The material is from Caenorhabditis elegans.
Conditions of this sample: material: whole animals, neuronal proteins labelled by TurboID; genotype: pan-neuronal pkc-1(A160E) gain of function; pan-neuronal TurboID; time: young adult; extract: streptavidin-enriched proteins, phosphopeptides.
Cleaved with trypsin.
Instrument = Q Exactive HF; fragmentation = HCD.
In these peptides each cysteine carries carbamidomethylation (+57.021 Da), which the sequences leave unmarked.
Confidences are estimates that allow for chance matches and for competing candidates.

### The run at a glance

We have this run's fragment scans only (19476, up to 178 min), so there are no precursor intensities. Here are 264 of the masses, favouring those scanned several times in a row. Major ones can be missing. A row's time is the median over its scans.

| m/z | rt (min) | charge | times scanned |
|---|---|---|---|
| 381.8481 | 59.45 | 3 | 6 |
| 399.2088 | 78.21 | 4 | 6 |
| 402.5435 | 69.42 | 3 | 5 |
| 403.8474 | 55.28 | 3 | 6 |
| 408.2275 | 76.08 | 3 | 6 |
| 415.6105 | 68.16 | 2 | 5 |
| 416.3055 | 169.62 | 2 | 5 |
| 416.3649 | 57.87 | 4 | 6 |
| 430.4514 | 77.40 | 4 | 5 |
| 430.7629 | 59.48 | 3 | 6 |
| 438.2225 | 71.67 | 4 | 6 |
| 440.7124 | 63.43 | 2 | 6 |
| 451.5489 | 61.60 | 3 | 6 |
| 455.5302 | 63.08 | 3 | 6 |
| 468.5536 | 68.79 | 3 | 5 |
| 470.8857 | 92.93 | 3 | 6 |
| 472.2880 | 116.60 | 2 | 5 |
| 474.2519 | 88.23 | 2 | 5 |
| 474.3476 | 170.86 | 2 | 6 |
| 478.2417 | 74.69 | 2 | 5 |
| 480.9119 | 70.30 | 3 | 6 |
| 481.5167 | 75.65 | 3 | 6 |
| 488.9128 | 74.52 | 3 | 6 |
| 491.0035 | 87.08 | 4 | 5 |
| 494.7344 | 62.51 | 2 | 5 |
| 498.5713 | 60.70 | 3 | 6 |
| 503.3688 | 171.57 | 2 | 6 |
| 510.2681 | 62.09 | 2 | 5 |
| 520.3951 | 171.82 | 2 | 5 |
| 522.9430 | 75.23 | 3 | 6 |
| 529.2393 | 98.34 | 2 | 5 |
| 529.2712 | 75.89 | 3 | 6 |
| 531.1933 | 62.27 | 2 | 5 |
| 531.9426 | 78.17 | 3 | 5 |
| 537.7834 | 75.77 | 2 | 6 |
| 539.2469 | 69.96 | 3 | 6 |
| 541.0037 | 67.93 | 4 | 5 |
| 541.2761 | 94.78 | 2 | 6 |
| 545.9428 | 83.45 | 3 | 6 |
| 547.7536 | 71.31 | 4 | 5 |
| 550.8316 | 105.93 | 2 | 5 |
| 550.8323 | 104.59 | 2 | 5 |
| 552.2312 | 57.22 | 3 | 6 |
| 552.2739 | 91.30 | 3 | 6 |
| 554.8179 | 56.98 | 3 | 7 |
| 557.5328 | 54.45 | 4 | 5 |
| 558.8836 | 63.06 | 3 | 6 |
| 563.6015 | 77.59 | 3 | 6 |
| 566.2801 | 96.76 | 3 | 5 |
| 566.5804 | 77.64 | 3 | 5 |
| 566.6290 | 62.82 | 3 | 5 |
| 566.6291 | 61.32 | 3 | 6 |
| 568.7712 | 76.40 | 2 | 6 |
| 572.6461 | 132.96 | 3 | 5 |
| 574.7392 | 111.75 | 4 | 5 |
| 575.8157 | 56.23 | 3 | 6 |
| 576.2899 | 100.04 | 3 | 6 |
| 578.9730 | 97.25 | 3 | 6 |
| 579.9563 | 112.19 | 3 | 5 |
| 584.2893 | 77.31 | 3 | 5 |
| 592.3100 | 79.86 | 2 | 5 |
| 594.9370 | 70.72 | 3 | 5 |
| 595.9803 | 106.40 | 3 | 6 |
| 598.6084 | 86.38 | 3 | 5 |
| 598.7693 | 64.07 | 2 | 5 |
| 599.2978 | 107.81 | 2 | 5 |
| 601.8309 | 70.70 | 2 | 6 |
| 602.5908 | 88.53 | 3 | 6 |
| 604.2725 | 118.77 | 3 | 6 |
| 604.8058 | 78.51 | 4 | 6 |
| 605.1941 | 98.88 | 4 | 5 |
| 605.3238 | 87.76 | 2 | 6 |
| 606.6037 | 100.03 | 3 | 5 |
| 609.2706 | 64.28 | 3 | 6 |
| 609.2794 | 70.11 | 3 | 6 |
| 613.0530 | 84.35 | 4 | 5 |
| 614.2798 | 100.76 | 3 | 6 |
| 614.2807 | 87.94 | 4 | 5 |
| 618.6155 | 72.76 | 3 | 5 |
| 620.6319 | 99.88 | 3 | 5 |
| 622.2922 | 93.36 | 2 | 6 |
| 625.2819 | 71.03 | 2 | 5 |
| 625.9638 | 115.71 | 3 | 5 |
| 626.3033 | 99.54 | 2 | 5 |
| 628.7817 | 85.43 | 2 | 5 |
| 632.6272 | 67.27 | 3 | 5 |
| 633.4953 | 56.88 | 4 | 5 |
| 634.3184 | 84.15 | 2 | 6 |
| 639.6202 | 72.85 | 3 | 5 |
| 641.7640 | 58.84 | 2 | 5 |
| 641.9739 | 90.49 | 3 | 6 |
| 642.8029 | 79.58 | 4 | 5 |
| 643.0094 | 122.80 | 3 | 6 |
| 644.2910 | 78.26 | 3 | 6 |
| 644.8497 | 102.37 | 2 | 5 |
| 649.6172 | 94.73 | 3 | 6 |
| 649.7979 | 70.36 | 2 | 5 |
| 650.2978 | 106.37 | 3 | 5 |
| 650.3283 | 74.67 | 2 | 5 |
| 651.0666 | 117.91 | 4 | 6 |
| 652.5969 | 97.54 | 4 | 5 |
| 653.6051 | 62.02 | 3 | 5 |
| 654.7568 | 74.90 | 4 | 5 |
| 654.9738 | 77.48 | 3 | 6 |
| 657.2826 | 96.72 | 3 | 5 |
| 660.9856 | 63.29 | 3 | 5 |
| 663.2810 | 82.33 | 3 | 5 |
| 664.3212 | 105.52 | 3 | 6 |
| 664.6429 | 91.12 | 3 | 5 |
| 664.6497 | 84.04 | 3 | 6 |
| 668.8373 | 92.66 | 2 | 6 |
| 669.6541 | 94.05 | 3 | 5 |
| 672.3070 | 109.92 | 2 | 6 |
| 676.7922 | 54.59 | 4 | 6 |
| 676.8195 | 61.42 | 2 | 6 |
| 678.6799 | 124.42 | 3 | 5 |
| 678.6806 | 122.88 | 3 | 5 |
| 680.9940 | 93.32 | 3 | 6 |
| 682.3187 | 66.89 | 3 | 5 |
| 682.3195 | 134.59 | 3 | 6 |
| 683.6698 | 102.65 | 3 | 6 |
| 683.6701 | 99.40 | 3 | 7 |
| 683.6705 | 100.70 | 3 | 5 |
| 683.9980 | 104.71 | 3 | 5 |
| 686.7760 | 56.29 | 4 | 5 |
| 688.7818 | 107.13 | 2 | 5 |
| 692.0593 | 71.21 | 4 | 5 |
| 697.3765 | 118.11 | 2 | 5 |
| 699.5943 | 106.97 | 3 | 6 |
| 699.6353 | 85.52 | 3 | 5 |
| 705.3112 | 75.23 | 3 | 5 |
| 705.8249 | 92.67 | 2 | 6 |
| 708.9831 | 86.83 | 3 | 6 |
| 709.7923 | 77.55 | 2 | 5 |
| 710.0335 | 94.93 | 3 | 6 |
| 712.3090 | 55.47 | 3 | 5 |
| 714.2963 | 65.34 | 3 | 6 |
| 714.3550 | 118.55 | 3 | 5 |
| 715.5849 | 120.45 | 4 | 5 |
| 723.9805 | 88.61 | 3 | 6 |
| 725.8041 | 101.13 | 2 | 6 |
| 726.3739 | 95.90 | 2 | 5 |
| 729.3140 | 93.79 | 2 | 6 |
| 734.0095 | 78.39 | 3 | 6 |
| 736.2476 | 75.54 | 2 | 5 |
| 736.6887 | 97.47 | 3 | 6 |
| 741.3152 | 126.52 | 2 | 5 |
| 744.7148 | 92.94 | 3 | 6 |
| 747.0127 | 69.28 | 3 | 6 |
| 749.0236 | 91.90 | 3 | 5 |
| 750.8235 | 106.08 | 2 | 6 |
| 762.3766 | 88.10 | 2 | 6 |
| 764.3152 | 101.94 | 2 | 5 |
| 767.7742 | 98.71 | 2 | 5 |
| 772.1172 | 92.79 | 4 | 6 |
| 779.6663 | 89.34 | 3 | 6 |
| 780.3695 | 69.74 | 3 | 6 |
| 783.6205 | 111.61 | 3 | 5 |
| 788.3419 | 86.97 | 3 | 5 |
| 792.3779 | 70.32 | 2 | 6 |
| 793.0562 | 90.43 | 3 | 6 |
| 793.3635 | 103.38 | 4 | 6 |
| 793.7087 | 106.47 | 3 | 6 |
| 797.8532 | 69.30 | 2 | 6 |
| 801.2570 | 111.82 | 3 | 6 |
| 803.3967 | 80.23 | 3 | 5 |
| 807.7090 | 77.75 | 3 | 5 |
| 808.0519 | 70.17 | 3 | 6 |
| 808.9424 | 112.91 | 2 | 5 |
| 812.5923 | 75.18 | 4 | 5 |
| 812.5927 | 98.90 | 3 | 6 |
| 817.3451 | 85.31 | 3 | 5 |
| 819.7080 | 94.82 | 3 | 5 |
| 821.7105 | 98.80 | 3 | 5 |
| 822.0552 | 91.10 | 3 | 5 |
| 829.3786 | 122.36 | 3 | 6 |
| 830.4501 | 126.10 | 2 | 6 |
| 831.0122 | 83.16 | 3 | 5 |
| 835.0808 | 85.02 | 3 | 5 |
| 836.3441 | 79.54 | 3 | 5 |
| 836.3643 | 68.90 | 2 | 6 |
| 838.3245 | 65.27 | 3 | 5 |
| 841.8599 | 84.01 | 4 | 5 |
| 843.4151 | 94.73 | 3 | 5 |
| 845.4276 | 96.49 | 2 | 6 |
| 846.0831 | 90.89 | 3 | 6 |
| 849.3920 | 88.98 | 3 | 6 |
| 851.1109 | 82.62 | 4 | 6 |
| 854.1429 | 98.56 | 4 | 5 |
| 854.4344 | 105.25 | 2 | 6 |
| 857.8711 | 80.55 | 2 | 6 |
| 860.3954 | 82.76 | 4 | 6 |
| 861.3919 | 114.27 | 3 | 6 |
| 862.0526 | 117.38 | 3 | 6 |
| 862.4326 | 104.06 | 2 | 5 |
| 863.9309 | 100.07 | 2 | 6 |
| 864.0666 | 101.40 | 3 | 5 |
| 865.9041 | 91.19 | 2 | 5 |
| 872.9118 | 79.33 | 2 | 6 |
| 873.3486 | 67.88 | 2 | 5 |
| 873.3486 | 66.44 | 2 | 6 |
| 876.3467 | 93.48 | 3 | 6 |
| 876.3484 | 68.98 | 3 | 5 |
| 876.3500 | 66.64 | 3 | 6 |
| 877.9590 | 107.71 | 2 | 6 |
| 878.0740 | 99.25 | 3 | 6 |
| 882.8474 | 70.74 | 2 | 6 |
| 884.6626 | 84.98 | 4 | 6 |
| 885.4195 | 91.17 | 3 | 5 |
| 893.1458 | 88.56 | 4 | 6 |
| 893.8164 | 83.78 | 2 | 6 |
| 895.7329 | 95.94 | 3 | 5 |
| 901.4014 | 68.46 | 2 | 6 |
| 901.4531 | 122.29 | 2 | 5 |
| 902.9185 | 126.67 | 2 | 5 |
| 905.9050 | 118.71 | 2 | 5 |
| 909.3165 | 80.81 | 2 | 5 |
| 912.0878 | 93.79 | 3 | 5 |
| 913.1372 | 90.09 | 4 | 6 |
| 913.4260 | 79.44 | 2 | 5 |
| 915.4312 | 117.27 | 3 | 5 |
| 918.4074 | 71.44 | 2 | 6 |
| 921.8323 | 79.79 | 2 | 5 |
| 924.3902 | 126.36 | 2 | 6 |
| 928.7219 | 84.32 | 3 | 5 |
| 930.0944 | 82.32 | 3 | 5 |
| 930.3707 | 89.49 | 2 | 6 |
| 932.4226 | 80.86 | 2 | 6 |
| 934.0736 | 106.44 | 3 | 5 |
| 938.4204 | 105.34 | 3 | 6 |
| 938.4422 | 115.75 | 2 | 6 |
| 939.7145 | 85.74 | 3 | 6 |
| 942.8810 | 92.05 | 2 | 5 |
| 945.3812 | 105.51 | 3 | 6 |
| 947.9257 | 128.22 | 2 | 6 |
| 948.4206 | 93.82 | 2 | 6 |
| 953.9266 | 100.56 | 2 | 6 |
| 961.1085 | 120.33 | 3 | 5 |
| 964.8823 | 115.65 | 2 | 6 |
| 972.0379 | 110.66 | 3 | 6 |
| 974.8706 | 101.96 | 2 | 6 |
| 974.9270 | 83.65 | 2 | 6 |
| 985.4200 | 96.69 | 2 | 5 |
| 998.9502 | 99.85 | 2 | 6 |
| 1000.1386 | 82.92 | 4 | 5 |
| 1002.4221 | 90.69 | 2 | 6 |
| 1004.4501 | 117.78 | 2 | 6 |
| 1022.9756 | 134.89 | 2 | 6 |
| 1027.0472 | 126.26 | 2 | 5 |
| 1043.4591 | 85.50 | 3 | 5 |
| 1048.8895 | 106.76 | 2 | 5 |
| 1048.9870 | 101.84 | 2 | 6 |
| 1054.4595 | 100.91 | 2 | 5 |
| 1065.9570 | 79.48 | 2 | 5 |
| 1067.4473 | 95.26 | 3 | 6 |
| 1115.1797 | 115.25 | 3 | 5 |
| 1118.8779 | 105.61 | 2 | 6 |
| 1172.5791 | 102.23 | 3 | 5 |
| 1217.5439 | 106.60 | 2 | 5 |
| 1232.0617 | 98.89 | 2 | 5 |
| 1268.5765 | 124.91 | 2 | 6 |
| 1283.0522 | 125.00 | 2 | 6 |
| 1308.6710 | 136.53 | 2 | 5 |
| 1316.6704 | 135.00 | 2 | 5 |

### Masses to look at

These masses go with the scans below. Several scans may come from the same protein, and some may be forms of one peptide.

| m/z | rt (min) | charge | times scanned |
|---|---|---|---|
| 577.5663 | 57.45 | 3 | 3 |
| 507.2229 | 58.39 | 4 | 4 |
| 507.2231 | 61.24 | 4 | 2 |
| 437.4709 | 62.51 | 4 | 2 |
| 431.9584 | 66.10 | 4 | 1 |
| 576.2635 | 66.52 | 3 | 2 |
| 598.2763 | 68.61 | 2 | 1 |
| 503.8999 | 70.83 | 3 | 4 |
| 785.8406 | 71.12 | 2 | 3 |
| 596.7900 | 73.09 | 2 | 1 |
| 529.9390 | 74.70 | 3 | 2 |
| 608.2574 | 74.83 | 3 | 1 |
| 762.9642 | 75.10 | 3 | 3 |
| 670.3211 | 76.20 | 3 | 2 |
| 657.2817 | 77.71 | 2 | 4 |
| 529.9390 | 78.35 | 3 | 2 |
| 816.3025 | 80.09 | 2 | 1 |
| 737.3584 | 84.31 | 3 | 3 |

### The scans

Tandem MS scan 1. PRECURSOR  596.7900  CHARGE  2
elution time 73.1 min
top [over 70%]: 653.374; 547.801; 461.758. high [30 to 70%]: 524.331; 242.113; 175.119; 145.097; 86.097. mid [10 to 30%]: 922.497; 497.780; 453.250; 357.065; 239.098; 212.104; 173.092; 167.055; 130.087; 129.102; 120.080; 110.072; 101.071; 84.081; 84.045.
Match: TAS[Phospho]TVEHVIR (prob. 90%); TAST[Phospho]VEHVIR (prob. 10%)
Same sequence; the site is what is uncertain.
Peak identities, assuming the first:
mz,ion
84.05,imm E-H2O
86.10,imm L/I
110.07,imm H
145.10,a2
173.09,b2
175.12,y1
242.11,b3-H3PO4
461.76,y8-H3PO4 2+
524.33,y4
547.80,precursor-H3PO4 2+
653.37,y5
922.50,y8-H3PO4

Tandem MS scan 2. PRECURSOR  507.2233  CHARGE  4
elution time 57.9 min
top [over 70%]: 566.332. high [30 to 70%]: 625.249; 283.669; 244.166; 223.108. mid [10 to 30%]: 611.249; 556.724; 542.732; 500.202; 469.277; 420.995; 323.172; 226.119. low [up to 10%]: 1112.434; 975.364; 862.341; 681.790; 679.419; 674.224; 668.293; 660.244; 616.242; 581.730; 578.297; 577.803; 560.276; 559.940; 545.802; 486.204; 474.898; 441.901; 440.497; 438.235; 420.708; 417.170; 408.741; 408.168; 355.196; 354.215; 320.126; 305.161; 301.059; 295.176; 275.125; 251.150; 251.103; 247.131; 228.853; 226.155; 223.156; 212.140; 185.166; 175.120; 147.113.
Match: SYS[Phospho]HEHDHHHLPPQPK (prob. 80%); S[Phospho]YSHEHDHHHLPPQPK (prob. 20%)
Same sequence; the site is what is uncertain.
Peak identities, assuming the first:
mz,ion
147.11,y1
223.11,a2
223.16,int(HL-CO)
226.12,int(PQ)
226.16,y2-H2O
244.17,y2
247.13,int(HH-CO)
251.10,b2
251.15,int(HL)
275.13,int(HH)
283.67,y5 2+
320.13,b3-H3PO4
323.17,int(PPQ)
354.22,y3-H2O
355.20,y3-NH3
408.74,y7 2+
469.28,y4
545.80,y9 2+
556.72,b9-H3PO4 2+
566.33,y5
625.25,b10-H3PO4 2+
679.42,y6
681.79,b11-H3PO4 2+
975.36,b8-H3PO4
1112.43,b9-H3PO4

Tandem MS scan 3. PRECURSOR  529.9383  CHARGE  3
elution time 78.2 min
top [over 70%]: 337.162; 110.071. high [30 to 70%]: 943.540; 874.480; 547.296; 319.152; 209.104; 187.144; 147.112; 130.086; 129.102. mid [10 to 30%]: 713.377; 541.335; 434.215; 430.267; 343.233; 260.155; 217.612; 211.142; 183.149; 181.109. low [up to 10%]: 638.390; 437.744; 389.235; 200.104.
Match: HAQPLPS[Phospho]PLHSPVK (prob. 98%)
Peak identities:
mz,ion
110.07,imm H
129.10,y1-H2O
130.09,y1-NH3
147.11,y1
181.11,a2
183.15,int(PL-CO)
200.10,int(AQ)
209.10,b2
211.14,int(PL)
217.61,b4 2+
319.15,b3-H2O
337.16,b3
343.23,y3
389.24,y7 2+
430.27,y4
434.22,b4
547.30,b5
713.38,b7-H3PO4
943.54,y9-H3PO4

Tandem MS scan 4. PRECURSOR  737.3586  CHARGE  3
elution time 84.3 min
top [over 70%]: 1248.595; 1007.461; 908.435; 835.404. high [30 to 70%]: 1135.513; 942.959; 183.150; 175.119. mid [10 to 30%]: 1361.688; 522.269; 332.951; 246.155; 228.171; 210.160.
Match: KVPS[Phospho]DNKILQGDGQQFEAR (prob. 99%)
Peak identities:
mz,ion
175.12,y1
210.16,b2-H2O
228.17,b2
246.16,y2
522.27,y4
835.40,y7
942.96,y17-H3PO4 2+
1007.46,y9
1135.51,y10
1248.60,y11
1361.69,y12

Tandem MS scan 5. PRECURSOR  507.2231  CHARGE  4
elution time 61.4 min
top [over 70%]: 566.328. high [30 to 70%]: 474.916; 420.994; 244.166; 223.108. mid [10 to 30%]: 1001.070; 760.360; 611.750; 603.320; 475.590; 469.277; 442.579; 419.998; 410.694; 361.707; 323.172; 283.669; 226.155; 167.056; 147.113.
Match: SYS[Phospho]HEHDHHHLPPQPK (prob. 40%); S[Phospho]YSHEHDHHHLPPQPK (prob. 35%); SY[Phospho]SHEHDHHHLPPQPK (prob. 15%)
Same sequence; the site is what is uncertain.
Peak identities, assuming the first:
mz,ion
147.11,y1
223.11,a2
226.16,y2-H2O
244.17,y2
283.67,y5 2+
323.17,int(PPQ)
469.28,y4
566.33,y5
603.32,y10 2+

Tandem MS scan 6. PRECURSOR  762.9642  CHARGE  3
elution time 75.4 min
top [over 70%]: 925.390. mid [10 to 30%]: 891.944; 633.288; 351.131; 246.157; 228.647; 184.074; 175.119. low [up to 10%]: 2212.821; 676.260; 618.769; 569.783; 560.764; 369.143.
Match: unassigned

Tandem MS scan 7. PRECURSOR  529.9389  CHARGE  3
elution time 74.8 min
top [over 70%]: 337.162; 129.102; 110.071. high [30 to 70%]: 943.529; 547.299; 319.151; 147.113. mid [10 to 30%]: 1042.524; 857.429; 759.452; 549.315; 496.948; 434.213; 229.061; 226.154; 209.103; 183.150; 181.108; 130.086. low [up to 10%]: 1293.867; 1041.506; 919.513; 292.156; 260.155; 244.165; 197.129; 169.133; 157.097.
The same precursor as scan 3, but 3 min earlier. A modification may sit on another residue here, which would move the fragments between the two sites. The peaks in common include that scan's b2, b3, b4, b5 and y1.
Match: HAQPLPSPLHS[Phospho]PVK (prob. 99%)
Peak identities:
mz,ion
110.07,imm H
129.10,y1-H2O
130.09,y1-NH3
147.11,y1
169.13,int(PV-CO)
181.11,a2
197.13,int(PV)
209.10,b2
319.15,b3-H2O
337.16,b3
434.21,b4
547.30,b5
549.32,y5-H3PO4
759.45,y7-H3PO4
857.43,y7
943.53,y9-H3PO4
1041.51,y9

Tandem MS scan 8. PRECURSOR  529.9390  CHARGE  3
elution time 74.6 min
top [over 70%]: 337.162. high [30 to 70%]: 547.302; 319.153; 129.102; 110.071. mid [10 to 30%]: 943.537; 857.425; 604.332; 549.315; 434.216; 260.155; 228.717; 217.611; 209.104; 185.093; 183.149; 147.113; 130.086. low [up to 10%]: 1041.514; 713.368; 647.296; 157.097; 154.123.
The same precursor as scan 7 and at about the same time. Shared peaks include that scan's b2, b3, b4, b5, y1, y7 and y9.
Match: HAQPLPSPLHS[Phospho]PVK (prob. 98%)
Peak identities:
mz,ion
110.07,imm H
129.10,y1-H2O
130.09,y1-NH3
147.11,y1
157.10,int(PS-CO)
185.09,int(PS)
209.10,b2
217.61,b4 2+
319.15,b3-H2O
337.16,b3
434.22,b4
547.30,b5
549.32,y5-H3PO4
647.30,y5
713.37,b7-H2O
857.43,y7
943.54,y9-H3PO4
1041.51,y9

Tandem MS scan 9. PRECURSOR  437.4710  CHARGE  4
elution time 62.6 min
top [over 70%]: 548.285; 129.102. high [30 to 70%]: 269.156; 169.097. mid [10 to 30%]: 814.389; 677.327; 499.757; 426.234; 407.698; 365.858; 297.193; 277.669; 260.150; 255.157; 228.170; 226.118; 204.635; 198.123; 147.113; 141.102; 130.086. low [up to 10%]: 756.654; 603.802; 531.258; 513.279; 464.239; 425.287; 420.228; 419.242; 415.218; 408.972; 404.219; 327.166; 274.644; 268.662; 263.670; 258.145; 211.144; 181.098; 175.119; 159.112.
Match: KVS[Phospho]KEPAIHEQCLK (prob. 99%)
Peak identities:
mz,ion
129.10,y1-H2O
130.09,y1-NH3
141.10,int(PA-CO)
147.11,y1
169.10,int(PA)
211.14,b2-NH3
228.17,b2
258.15,int(KE)
274.64,y4 2+
277.67,b5-H3PO4 2+
297.19,b3-H3PO4
365.86,y9 3+
407.70,y6 2+
419.24,int(PAIH)
420.23,y3
425.29,b4-H3PO4
426.23,int(KEPA)
464.24,y7 2+
499.76,y8 2+
531.26,y4-NH3
548.29,y4
603.80,y10-H2O 2+
677.33,y5
814.39,y6

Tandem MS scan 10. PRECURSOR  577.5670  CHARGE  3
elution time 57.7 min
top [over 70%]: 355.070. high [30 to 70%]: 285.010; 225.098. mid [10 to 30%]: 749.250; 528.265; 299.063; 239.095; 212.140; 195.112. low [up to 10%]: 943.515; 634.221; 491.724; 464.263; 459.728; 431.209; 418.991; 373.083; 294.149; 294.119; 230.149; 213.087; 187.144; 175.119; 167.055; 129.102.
Match: SHS[Phospho]LEDPDQNPHM[Oxidation]K (prob. 95%)
Peak identities:
mz,ion
129.10,y1-H2O
225.10,b2
230.15,y2-CH4SO
294.12,b3-H3PO4
294.15,y2
431.21,y3
459.73,y8-CH4SO 2+
464.26,y4-CH4SO
491.72,y8 2+
528.27,y4
634.22,b5
749.25,b6

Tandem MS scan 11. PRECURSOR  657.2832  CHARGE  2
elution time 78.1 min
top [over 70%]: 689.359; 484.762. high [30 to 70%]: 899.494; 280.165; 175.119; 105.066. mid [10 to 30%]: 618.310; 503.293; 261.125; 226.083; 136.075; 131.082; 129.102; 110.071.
Match: SCS[Phospho]PIADSLQR (prob. 95%)
Peak identities:
mz,ion
175.12,y1
484.76,y9-H3PO4 2+
503.29,y4
689.36,y6
899.49,y8

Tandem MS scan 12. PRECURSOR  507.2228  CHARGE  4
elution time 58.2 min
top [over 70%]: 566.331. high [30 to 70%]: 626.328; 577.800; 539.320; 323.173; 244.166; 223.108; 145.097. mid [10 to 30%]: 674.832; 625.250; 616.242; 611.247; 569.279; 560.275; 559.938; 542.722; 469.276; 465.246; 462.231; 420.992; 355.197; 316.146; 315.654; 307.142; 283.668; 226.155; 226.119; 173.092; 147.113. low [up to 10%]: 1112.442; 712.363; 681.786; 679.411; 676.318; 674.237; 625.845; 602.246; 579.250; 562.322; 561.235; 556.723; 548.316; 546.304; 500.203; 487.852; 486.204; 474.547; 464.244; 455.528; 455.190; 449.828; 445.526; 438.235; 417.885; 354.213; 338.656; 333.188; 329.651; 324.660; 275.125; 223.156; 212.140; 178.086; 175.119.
Match: S[Phospho]YSHEHDHHHLPPQPK (prob. 45%); SYS[Phospho]HEHDHHHLPPQPK (prob. 40%)
Same sequence; the site is what is uncertain.
Peak identities, assuming the first:
mz,ion
147.11,y1
226.16,y2-H2O
244.17,y2
283.67,y5 2+
323.17,int(PPQ)
354.21,y3-H2O
355.20,y3-NH3
449.83,b10 3+
469.28,y4
556.72,b9-H3PO4 2+
566.33,y5
625.25,b10-H3PO4 2+
674.24,b10 2+
679.41,y6
681.79,b11-H3PO4 2+

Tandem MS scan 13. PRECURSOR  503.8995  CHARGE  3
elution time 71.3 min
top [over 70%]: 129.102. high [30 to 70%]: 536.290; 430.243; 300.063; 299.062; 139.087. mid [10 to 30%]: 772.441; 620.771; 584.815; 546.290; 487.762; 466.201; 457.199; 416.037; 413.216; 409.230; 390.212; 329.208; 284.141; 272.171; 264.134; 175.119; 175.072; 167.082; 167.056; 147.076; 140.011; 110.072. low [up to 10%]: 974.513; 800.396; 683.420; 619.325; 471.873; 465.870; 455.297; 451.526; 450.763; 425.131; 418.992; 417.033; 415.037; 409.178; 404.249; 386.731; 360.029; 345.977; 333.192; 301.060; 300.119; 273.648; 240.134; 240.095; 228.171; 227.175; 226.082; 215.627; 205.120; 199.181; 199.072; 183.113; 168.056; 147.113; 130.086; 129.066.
Match: SSS[Phospho]PPSDLLHHPR (prob. 99%)
Peak identities:
mz,ion
110.07,imm H
147.08,a2
175.07,b2
175.12,y1
205.12,y3 2+
272.17,y2
273.65,y4 2+
300.12,int(PSD)
386.73,y6 2+
390.21,y10 3+
409.23,y3
487.76,y8 2+
536.29,y9 2+
546.29,y4
584.82,y10 2+
619.33,y11-H3PO4 2+
974.51,y8

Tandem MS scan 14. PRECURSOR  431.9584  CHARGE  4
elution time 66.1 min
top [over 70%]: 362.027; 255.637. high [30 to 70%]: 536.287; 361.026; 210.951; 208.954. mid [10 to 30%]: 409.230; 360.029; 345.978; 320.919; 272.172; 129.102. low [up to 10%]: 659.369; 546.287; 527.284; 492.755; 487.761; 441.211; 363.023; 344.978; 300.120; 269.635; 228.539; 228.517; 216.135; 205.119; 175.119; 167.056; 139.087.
Relative to scan 13, this peptide measures about 215.13 Da heavier. The peaks in common include that scan's y1, y2, y3, y3 2+, y4, y8 2+ and y9 2+.
Match: SKSSS[Phospho]PPSDLLHHPR (prob. 55%); SKS[Phospho]SSPPSDLLHHPR (prob. 20%); SKSS[Phospho]SPPSDLLHHPR (prob. 20%); S[Phospho]KSSSPPSDLLHHPR (prob. 5%)
Same sequence; the site is what is uncertain.
Peak identities, assuming the first:
mz,ion
175.12,y1
205.12,y3 2+
216.14,b2
272.17,y2
300.12,int(PSD)
409.23,y3
487.76,y8 2+
527.28,y9-H2O 2+
536.29,y9 2+
546.29,y4
659.37,y5

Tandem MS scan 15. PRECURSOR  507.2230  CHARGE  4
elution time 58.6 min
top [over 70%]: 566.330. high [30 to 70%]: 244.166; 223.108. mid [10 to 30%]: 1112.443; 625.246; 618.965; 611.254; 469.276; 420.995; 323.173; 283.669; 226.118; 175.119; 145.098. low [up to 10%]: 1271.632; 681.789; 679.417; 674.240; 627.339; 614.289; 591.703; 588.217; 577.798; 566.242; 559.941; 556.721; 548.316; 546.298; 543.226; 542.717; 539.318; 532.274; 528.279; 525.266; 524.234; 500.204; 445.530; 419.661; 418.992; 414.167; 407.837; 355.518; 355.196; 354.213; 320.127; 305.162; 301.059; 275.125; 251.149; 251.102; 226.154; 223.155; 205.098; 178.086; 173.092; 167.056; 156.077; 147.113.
Match: SYS[Phospho]HEHDHHHLPPQPK (prob. 85%); S[Phospho]YSHEHDHHHLPPQPK (prob. 15%)
Same sequence; the site is what is uncertain.
Peak identities, assuming the first:
mz,ion
147.11,y1
223.11,a2
223.16,int(HL-CO)
226.12,int(PQ)
226.15,y2-H2O
244.17,y2
251.10,b2
251.15,int(HL)
275.13,int(HH)
283.67,y5 2+
320.13,b3-H3PO4
323.17,int(PPQ)
354.21,y3-H2O
355.20,y3-NH3
419.66,b7-H3PO4 2+
469.28,y4
525.27,int(HHHL)
556.72,b9-H3PO4 2+
566.33,y5
625.25,b10-H3PO4 2+
674.24,b10 2+
679.42,y6
681.79,b11-H3PO4 2+

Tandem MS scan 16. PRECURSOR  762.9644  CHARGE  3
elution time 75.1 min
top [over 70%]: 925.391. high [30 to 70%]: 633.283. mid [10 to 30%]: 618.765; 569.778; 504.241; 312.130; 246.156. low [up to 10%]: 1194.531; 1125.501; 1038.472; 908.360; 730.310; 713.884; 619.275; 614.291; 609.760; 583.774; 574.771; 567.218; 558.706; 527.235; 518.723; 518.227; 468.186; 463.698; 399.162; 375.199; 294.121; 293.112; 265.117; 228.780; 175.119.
Match: SSHSSKS[Phospho]VDS[Phospho]SIYEEEEAR (prob. 65%); SSHSS[Phospho]KSVDS[Phospho]SIYEEEEAR (prob. 15%); SSHSS[Phospho]KS[Phospho]VDSSIYEEEEAR (prob. 10%); SSHSSKS[Phospho]VDSS[Phospho]IYEEEEAR (prob. 5%)
Same sequence; the site is what is uncertain.
Peak identities, assuming the first:
mz,ion
175.12,y1
246.16,y2
265.12,int(YE-CO)
293.11,int(YE)
294.12,b3-H2O
312.13,b3
375.20,y3
399.16,b4
468.19,b5-H2O
504.24,y4
614.29,b6
633.28,y5
730.31,precursor-H3PO4 3+
908.36,y7-NH3
925.39,y7
1038.47,y8
1125.50,y9
1194.53,y10-H3PO4

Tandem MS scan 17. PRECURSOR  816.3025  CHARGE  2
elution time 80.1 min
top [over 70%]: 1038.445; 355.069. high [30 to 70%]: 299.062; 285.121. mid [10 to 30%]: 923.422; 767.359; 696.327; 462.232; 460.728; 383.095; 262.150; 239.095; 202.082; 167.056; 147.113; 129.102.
Match: SNT[Phospho]IDS[Phospho]SASFAESR (prob. 55%); SNT[Phospho]IDSS[Phospho]ASFAESR (prob. 25%); S[Phospho]NTIDS[Phospho]SASFAESR (prob. 10%); S[Phospho]NTIDSS[Phospho]ASFAESR (prob. 5%)
Same sequence; the site is what is uncertain.
Peak identities, assuming the first:
mz,ion
202.08,b2
262.15,y2
285.12,b3-H3PO4
383.10,b3
462.23,y4
696.33,y6
767.36,y7
923.42,y9-H3PO4
1038.45,y10-H3PO4

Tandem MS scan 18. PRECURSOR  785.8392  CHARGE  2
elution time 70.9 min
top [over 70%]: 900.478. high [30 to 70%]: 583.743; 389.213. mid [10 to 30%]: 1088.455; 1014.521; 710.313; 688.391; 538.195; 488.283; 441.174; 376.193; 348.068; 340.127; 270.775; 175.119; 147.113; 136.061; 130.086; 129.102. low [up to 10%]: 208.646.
Match: SSS[Phospho]NTNPDSLVNQK (prob. 35%); SS[Phospho]SNTNPDSLVNQK (prob. 30%); S[Phospho]SSNTNPDSLVNQK (prob. 15%); SSSNT[Phospho]NPDSLVNQK (prob. 10%)
Same sequence; the site is what is uncertain.
Peak identities, assuming the first:
mz,ion
129.10,y1-H2O
130.09,y1-NH3
147.11,y1
389.21,y3
488.28,y4
688.39,y6
900.48,y8
1014.52,y9

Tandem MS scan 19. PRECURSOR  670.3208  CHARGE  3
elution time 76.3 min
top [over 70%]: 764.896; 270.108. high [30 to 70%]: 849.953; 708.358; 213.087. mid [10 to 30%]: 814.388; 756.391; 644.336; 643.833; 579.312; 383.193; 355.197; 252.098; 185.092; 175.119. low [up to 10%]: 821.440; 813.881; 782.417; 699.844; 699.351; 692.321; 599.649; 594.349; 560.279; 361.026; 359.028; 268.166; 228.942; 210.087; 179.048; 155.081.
Match: DPGIIEENYASKPPS[Phospho]RR (prob. 90%); DPGIIEENYAS[Phospho]KPPSRR (prob. 10%)
Same sequence; the site is what is uncertain.
Peak identities, assuming the first:
mz,ion
155.08,int(PG)
175.12,y1
185.09,a2
213.09,b2
252.10,b3-H2O
268.17,int(PGI)
270.11,b3
355.20,a4
383.19,b4
579.31,y10-H3PO4 2+
594.35,y5-H3PO4
643.83,y11-H3PO4 2+
644.34,y11-H3PO4 2+ M+1
692.32,y5
708.36,y12-H3PO4 2+
764.90,y13-H3PO4 2+
813.88,y13 2+
821.44,y14-H3PO4 2+
849.95,y15-H3PO4 2+

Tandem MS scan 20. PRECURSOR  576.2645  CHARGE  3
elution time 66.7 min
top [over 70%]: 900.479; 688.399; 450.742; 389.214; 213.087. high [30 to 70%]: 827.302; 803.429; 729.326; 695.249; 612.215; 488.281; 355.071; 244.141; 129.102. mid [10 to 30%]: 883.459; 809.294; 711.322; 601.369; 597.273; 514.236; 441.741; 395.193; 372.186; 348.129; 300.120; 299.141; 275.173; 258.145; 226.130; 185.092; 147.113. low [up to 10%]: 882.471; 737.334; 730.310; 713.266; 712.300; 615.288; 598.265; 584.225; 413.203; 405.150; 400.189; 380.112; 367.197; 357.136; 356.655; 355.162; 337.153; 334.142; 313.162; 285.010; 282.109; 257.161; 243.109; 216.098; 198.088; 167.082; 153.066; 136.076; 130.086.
Match: RSS[Phospho]SNTNPDSLVNQK (prob. 50%); RS[Phospho]SSNTNPDSLVNQK (prob. 30%); RSSS[Phospho]NTNPDSLVNQK (prob. 20%)
Same sequence; the site is what is uncertain.
Peak identities, assuming the first:
mz,ion
129.10,y1-H2O
130.09,y1-NH3
147.11,y1
185.09,int(PD-CO)
198.09,int(NT-H2O)
213.09,int(PD)
216.10,int(NT)
226.13,b2-H2O
243.11,int(NQ)
244.14,b2
257.16,y2-H2O
258.15,y2-NH3
275.17,y2
282.11,int(PDS-H2O)
300.12,int(PDS)
313.16,b3-H3PO4
348.13,b6-H2O 2+
357.14,b6 2+
372.19,y3-NH3
389.21,y3
400.19,b4-H3PO4
405.15,b7-H2O 2+
413.20,int(PDSL)
441.74,y8-H2O 2+
450.74,y8 2+
488.28,y4
514.24,b5-H3PO4
601.37,y5
612.22,b5
615.29,b6-H3PO4
688.40,y6
695.25,b6-H2O
713.27,b6
729.33,b7-H3PO4
803.43,y7
809.29,b7-H2O
827.30,b7
882.47,y8-H2O
883.46,y8-NH3
900.48,y8

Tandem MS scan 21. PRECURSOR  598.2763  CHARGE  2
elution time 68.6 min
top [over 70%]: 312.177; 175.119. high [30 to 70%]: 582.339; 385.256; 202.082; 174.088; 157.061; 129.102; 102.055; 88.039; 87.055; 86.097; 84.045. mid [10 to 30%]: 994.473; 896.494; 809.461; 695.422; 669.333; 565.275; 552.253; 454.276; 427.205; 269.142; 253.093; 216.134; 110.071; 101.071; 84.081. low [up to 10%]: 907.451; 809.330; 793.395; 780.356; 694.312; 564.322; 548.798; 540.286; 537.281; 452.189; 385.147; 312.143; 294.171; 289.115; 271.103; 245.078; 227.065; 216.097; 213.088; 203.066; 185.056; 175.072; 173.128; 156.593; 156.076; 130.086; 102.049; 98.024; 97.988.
Match: NSSNLQS[Phospho]PLR (prob. 99%)
Peak identities:
mz,ion
84.05,imm Q-NH3
86.10,imm L/I
87.06,a1
101.07,imm Q
157.06,int(SS-H2O)
174.09,a2
175.07,int(SS)
175.12,y1
185.06,b2-NH3
202.08,b2
271.10,b3-H2O
289.12,b3
385.15,b4-H2O
385.26,y3
454.28,y4-H3PO4
552.25,y4
582.34,y5-H3PO4
695.42,y6-H3PO4
793.40,y6
809.46,y7-H3PO4
896.49,y8-H3PO4
994.47,y8

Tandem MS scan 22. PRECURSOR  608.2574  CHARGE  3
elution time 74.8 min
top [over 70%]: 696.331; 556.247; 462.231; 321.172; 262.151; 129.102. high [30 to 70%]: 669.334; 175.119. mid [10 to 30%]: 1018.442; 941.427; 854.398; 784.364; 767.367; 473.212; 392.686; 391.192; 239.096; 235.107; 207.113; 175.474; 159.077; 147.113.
Match: DRSNT[Phospho]IDSSASFAESR (prob. 65%); DRS[Phospho]NTIDSSASFAESR (prob. 35%)
Same sequence; the site is what is uncertain.
Peak identities, assuming the first:
mz,ion
159.08,int(SA)
175.12,y1
207.11,int(SF-CO)
235.11,int(SF)
262.15,y2
391.19,y3
392.69,b7-H3PO4 2+
462.23,y4
473.21,b4
556.25,b5-H3PO4
669.33,b6-H3PO4
696.33,y6
767.37,y7
784.36,b7-H3PO4
854.40,y8
941.43,y9

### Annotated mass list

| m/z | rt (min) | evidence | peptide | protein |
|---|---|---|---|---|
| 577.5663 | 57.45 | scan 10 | SHS[Phospho]LEDPDQNPHM[Oxidation]K | PH domain-containing protein (A0A0K3AR51) |
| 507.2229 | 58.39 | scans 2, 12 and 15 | SYS[Phospho]HEHDHHHLPPQPK (site uncertain) | C18B2.5 |
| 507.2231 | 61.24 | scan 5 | SYS[Phospho]HEHDHHHLPPQPK (site uncertain) | C18B2.5 |
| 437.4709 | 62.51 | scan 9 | KVS[Phospho]KEPAIHEQCLK | PH domain-containing protein (A0A0K3AR51) |
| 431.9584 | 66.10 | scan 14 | SKSSS[Phospho]PPSDLLHHPR (site uncertain) | PH domain-containing protein (A0A0K3AR51) |
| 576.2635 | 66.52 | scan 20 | RSS[Phospho]SNTNPDSLVNQK (site uncertain) | lin-33 |
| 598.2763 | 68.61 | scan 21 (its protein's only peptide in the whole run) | NSSNLQS[Phospho]PLR | paqr-2 (rests on one peptide) |
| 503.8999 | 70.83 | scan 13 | SSS[Phospho]PPSDLLHHPR | PH domain-containing protein (A0A0K3AR51) |
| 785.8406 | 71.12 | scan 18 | SSS[Phospho]NTNPDSLVNQK (site uncertain) | lin-33 |
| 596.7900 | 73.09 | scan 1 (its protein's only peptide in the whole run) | TAS[Phospho]TVEHVIR (site uncertain) | nhj-1 (rests on one peptide) |
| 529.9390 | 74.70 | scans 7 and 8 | HAQPLPSPLHS[Phospho]PVK | lin-33 |
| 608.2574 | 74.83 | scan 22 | DRSNT[Phospho]IDSSASFAESR (site uncertain) | C18B2.5 |
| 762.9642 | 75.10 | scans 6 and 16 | SSHSSKS[Phospho]VDS[Phospho]SIYEEEEAR (site uncertain) | C18B2.5 |
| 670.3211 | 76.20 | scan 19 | DPGIIEENYASKPPS[Phospho]RR (site uncertain) | lin-33 |
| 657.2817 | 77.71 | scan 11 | SCS[Phospho]PIADSLQR | PH domain-containing protein (A0A0K3AR51) |
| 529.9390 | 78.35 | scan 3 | HAQPLPS[Phospho]PLHSPVK | lin-33 |
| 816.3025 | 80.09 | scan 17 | SNT[Phospho]IDS[Phospho]SASFAESR (site uncertain) | C18B2.5 |
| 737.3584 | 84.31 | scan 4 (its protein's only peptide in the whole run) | KVPS[Phospho]DNKILQGDGQQFEAR | NLPC_P60 domain-containing protein (G5EFE3) (rests on one peptide) |

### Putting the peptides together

- Scans 2, 5, 12, 15, 16, 17 and 22: 4 peptides of G domain-containing protein (C18B2.5, H2KYV3). These scans cover residues 245-260 and 377-411 of its 699 residues.
- Scans 3, 7, 8, 18, 19 and 20: 4 peptides of Ras-associating domain-containing protein (lin-33, Q9TYQ5). These scans cover residues 21-65 of its 243 residues.
- Scans 9, 10, 11, 13 and 14: 5 peptides of PH domain-containing protein (CELE_F22G12.5, A0A0K3AR51). These scans cover residues 979-1018 and 2131-2144 of its 2338 residues.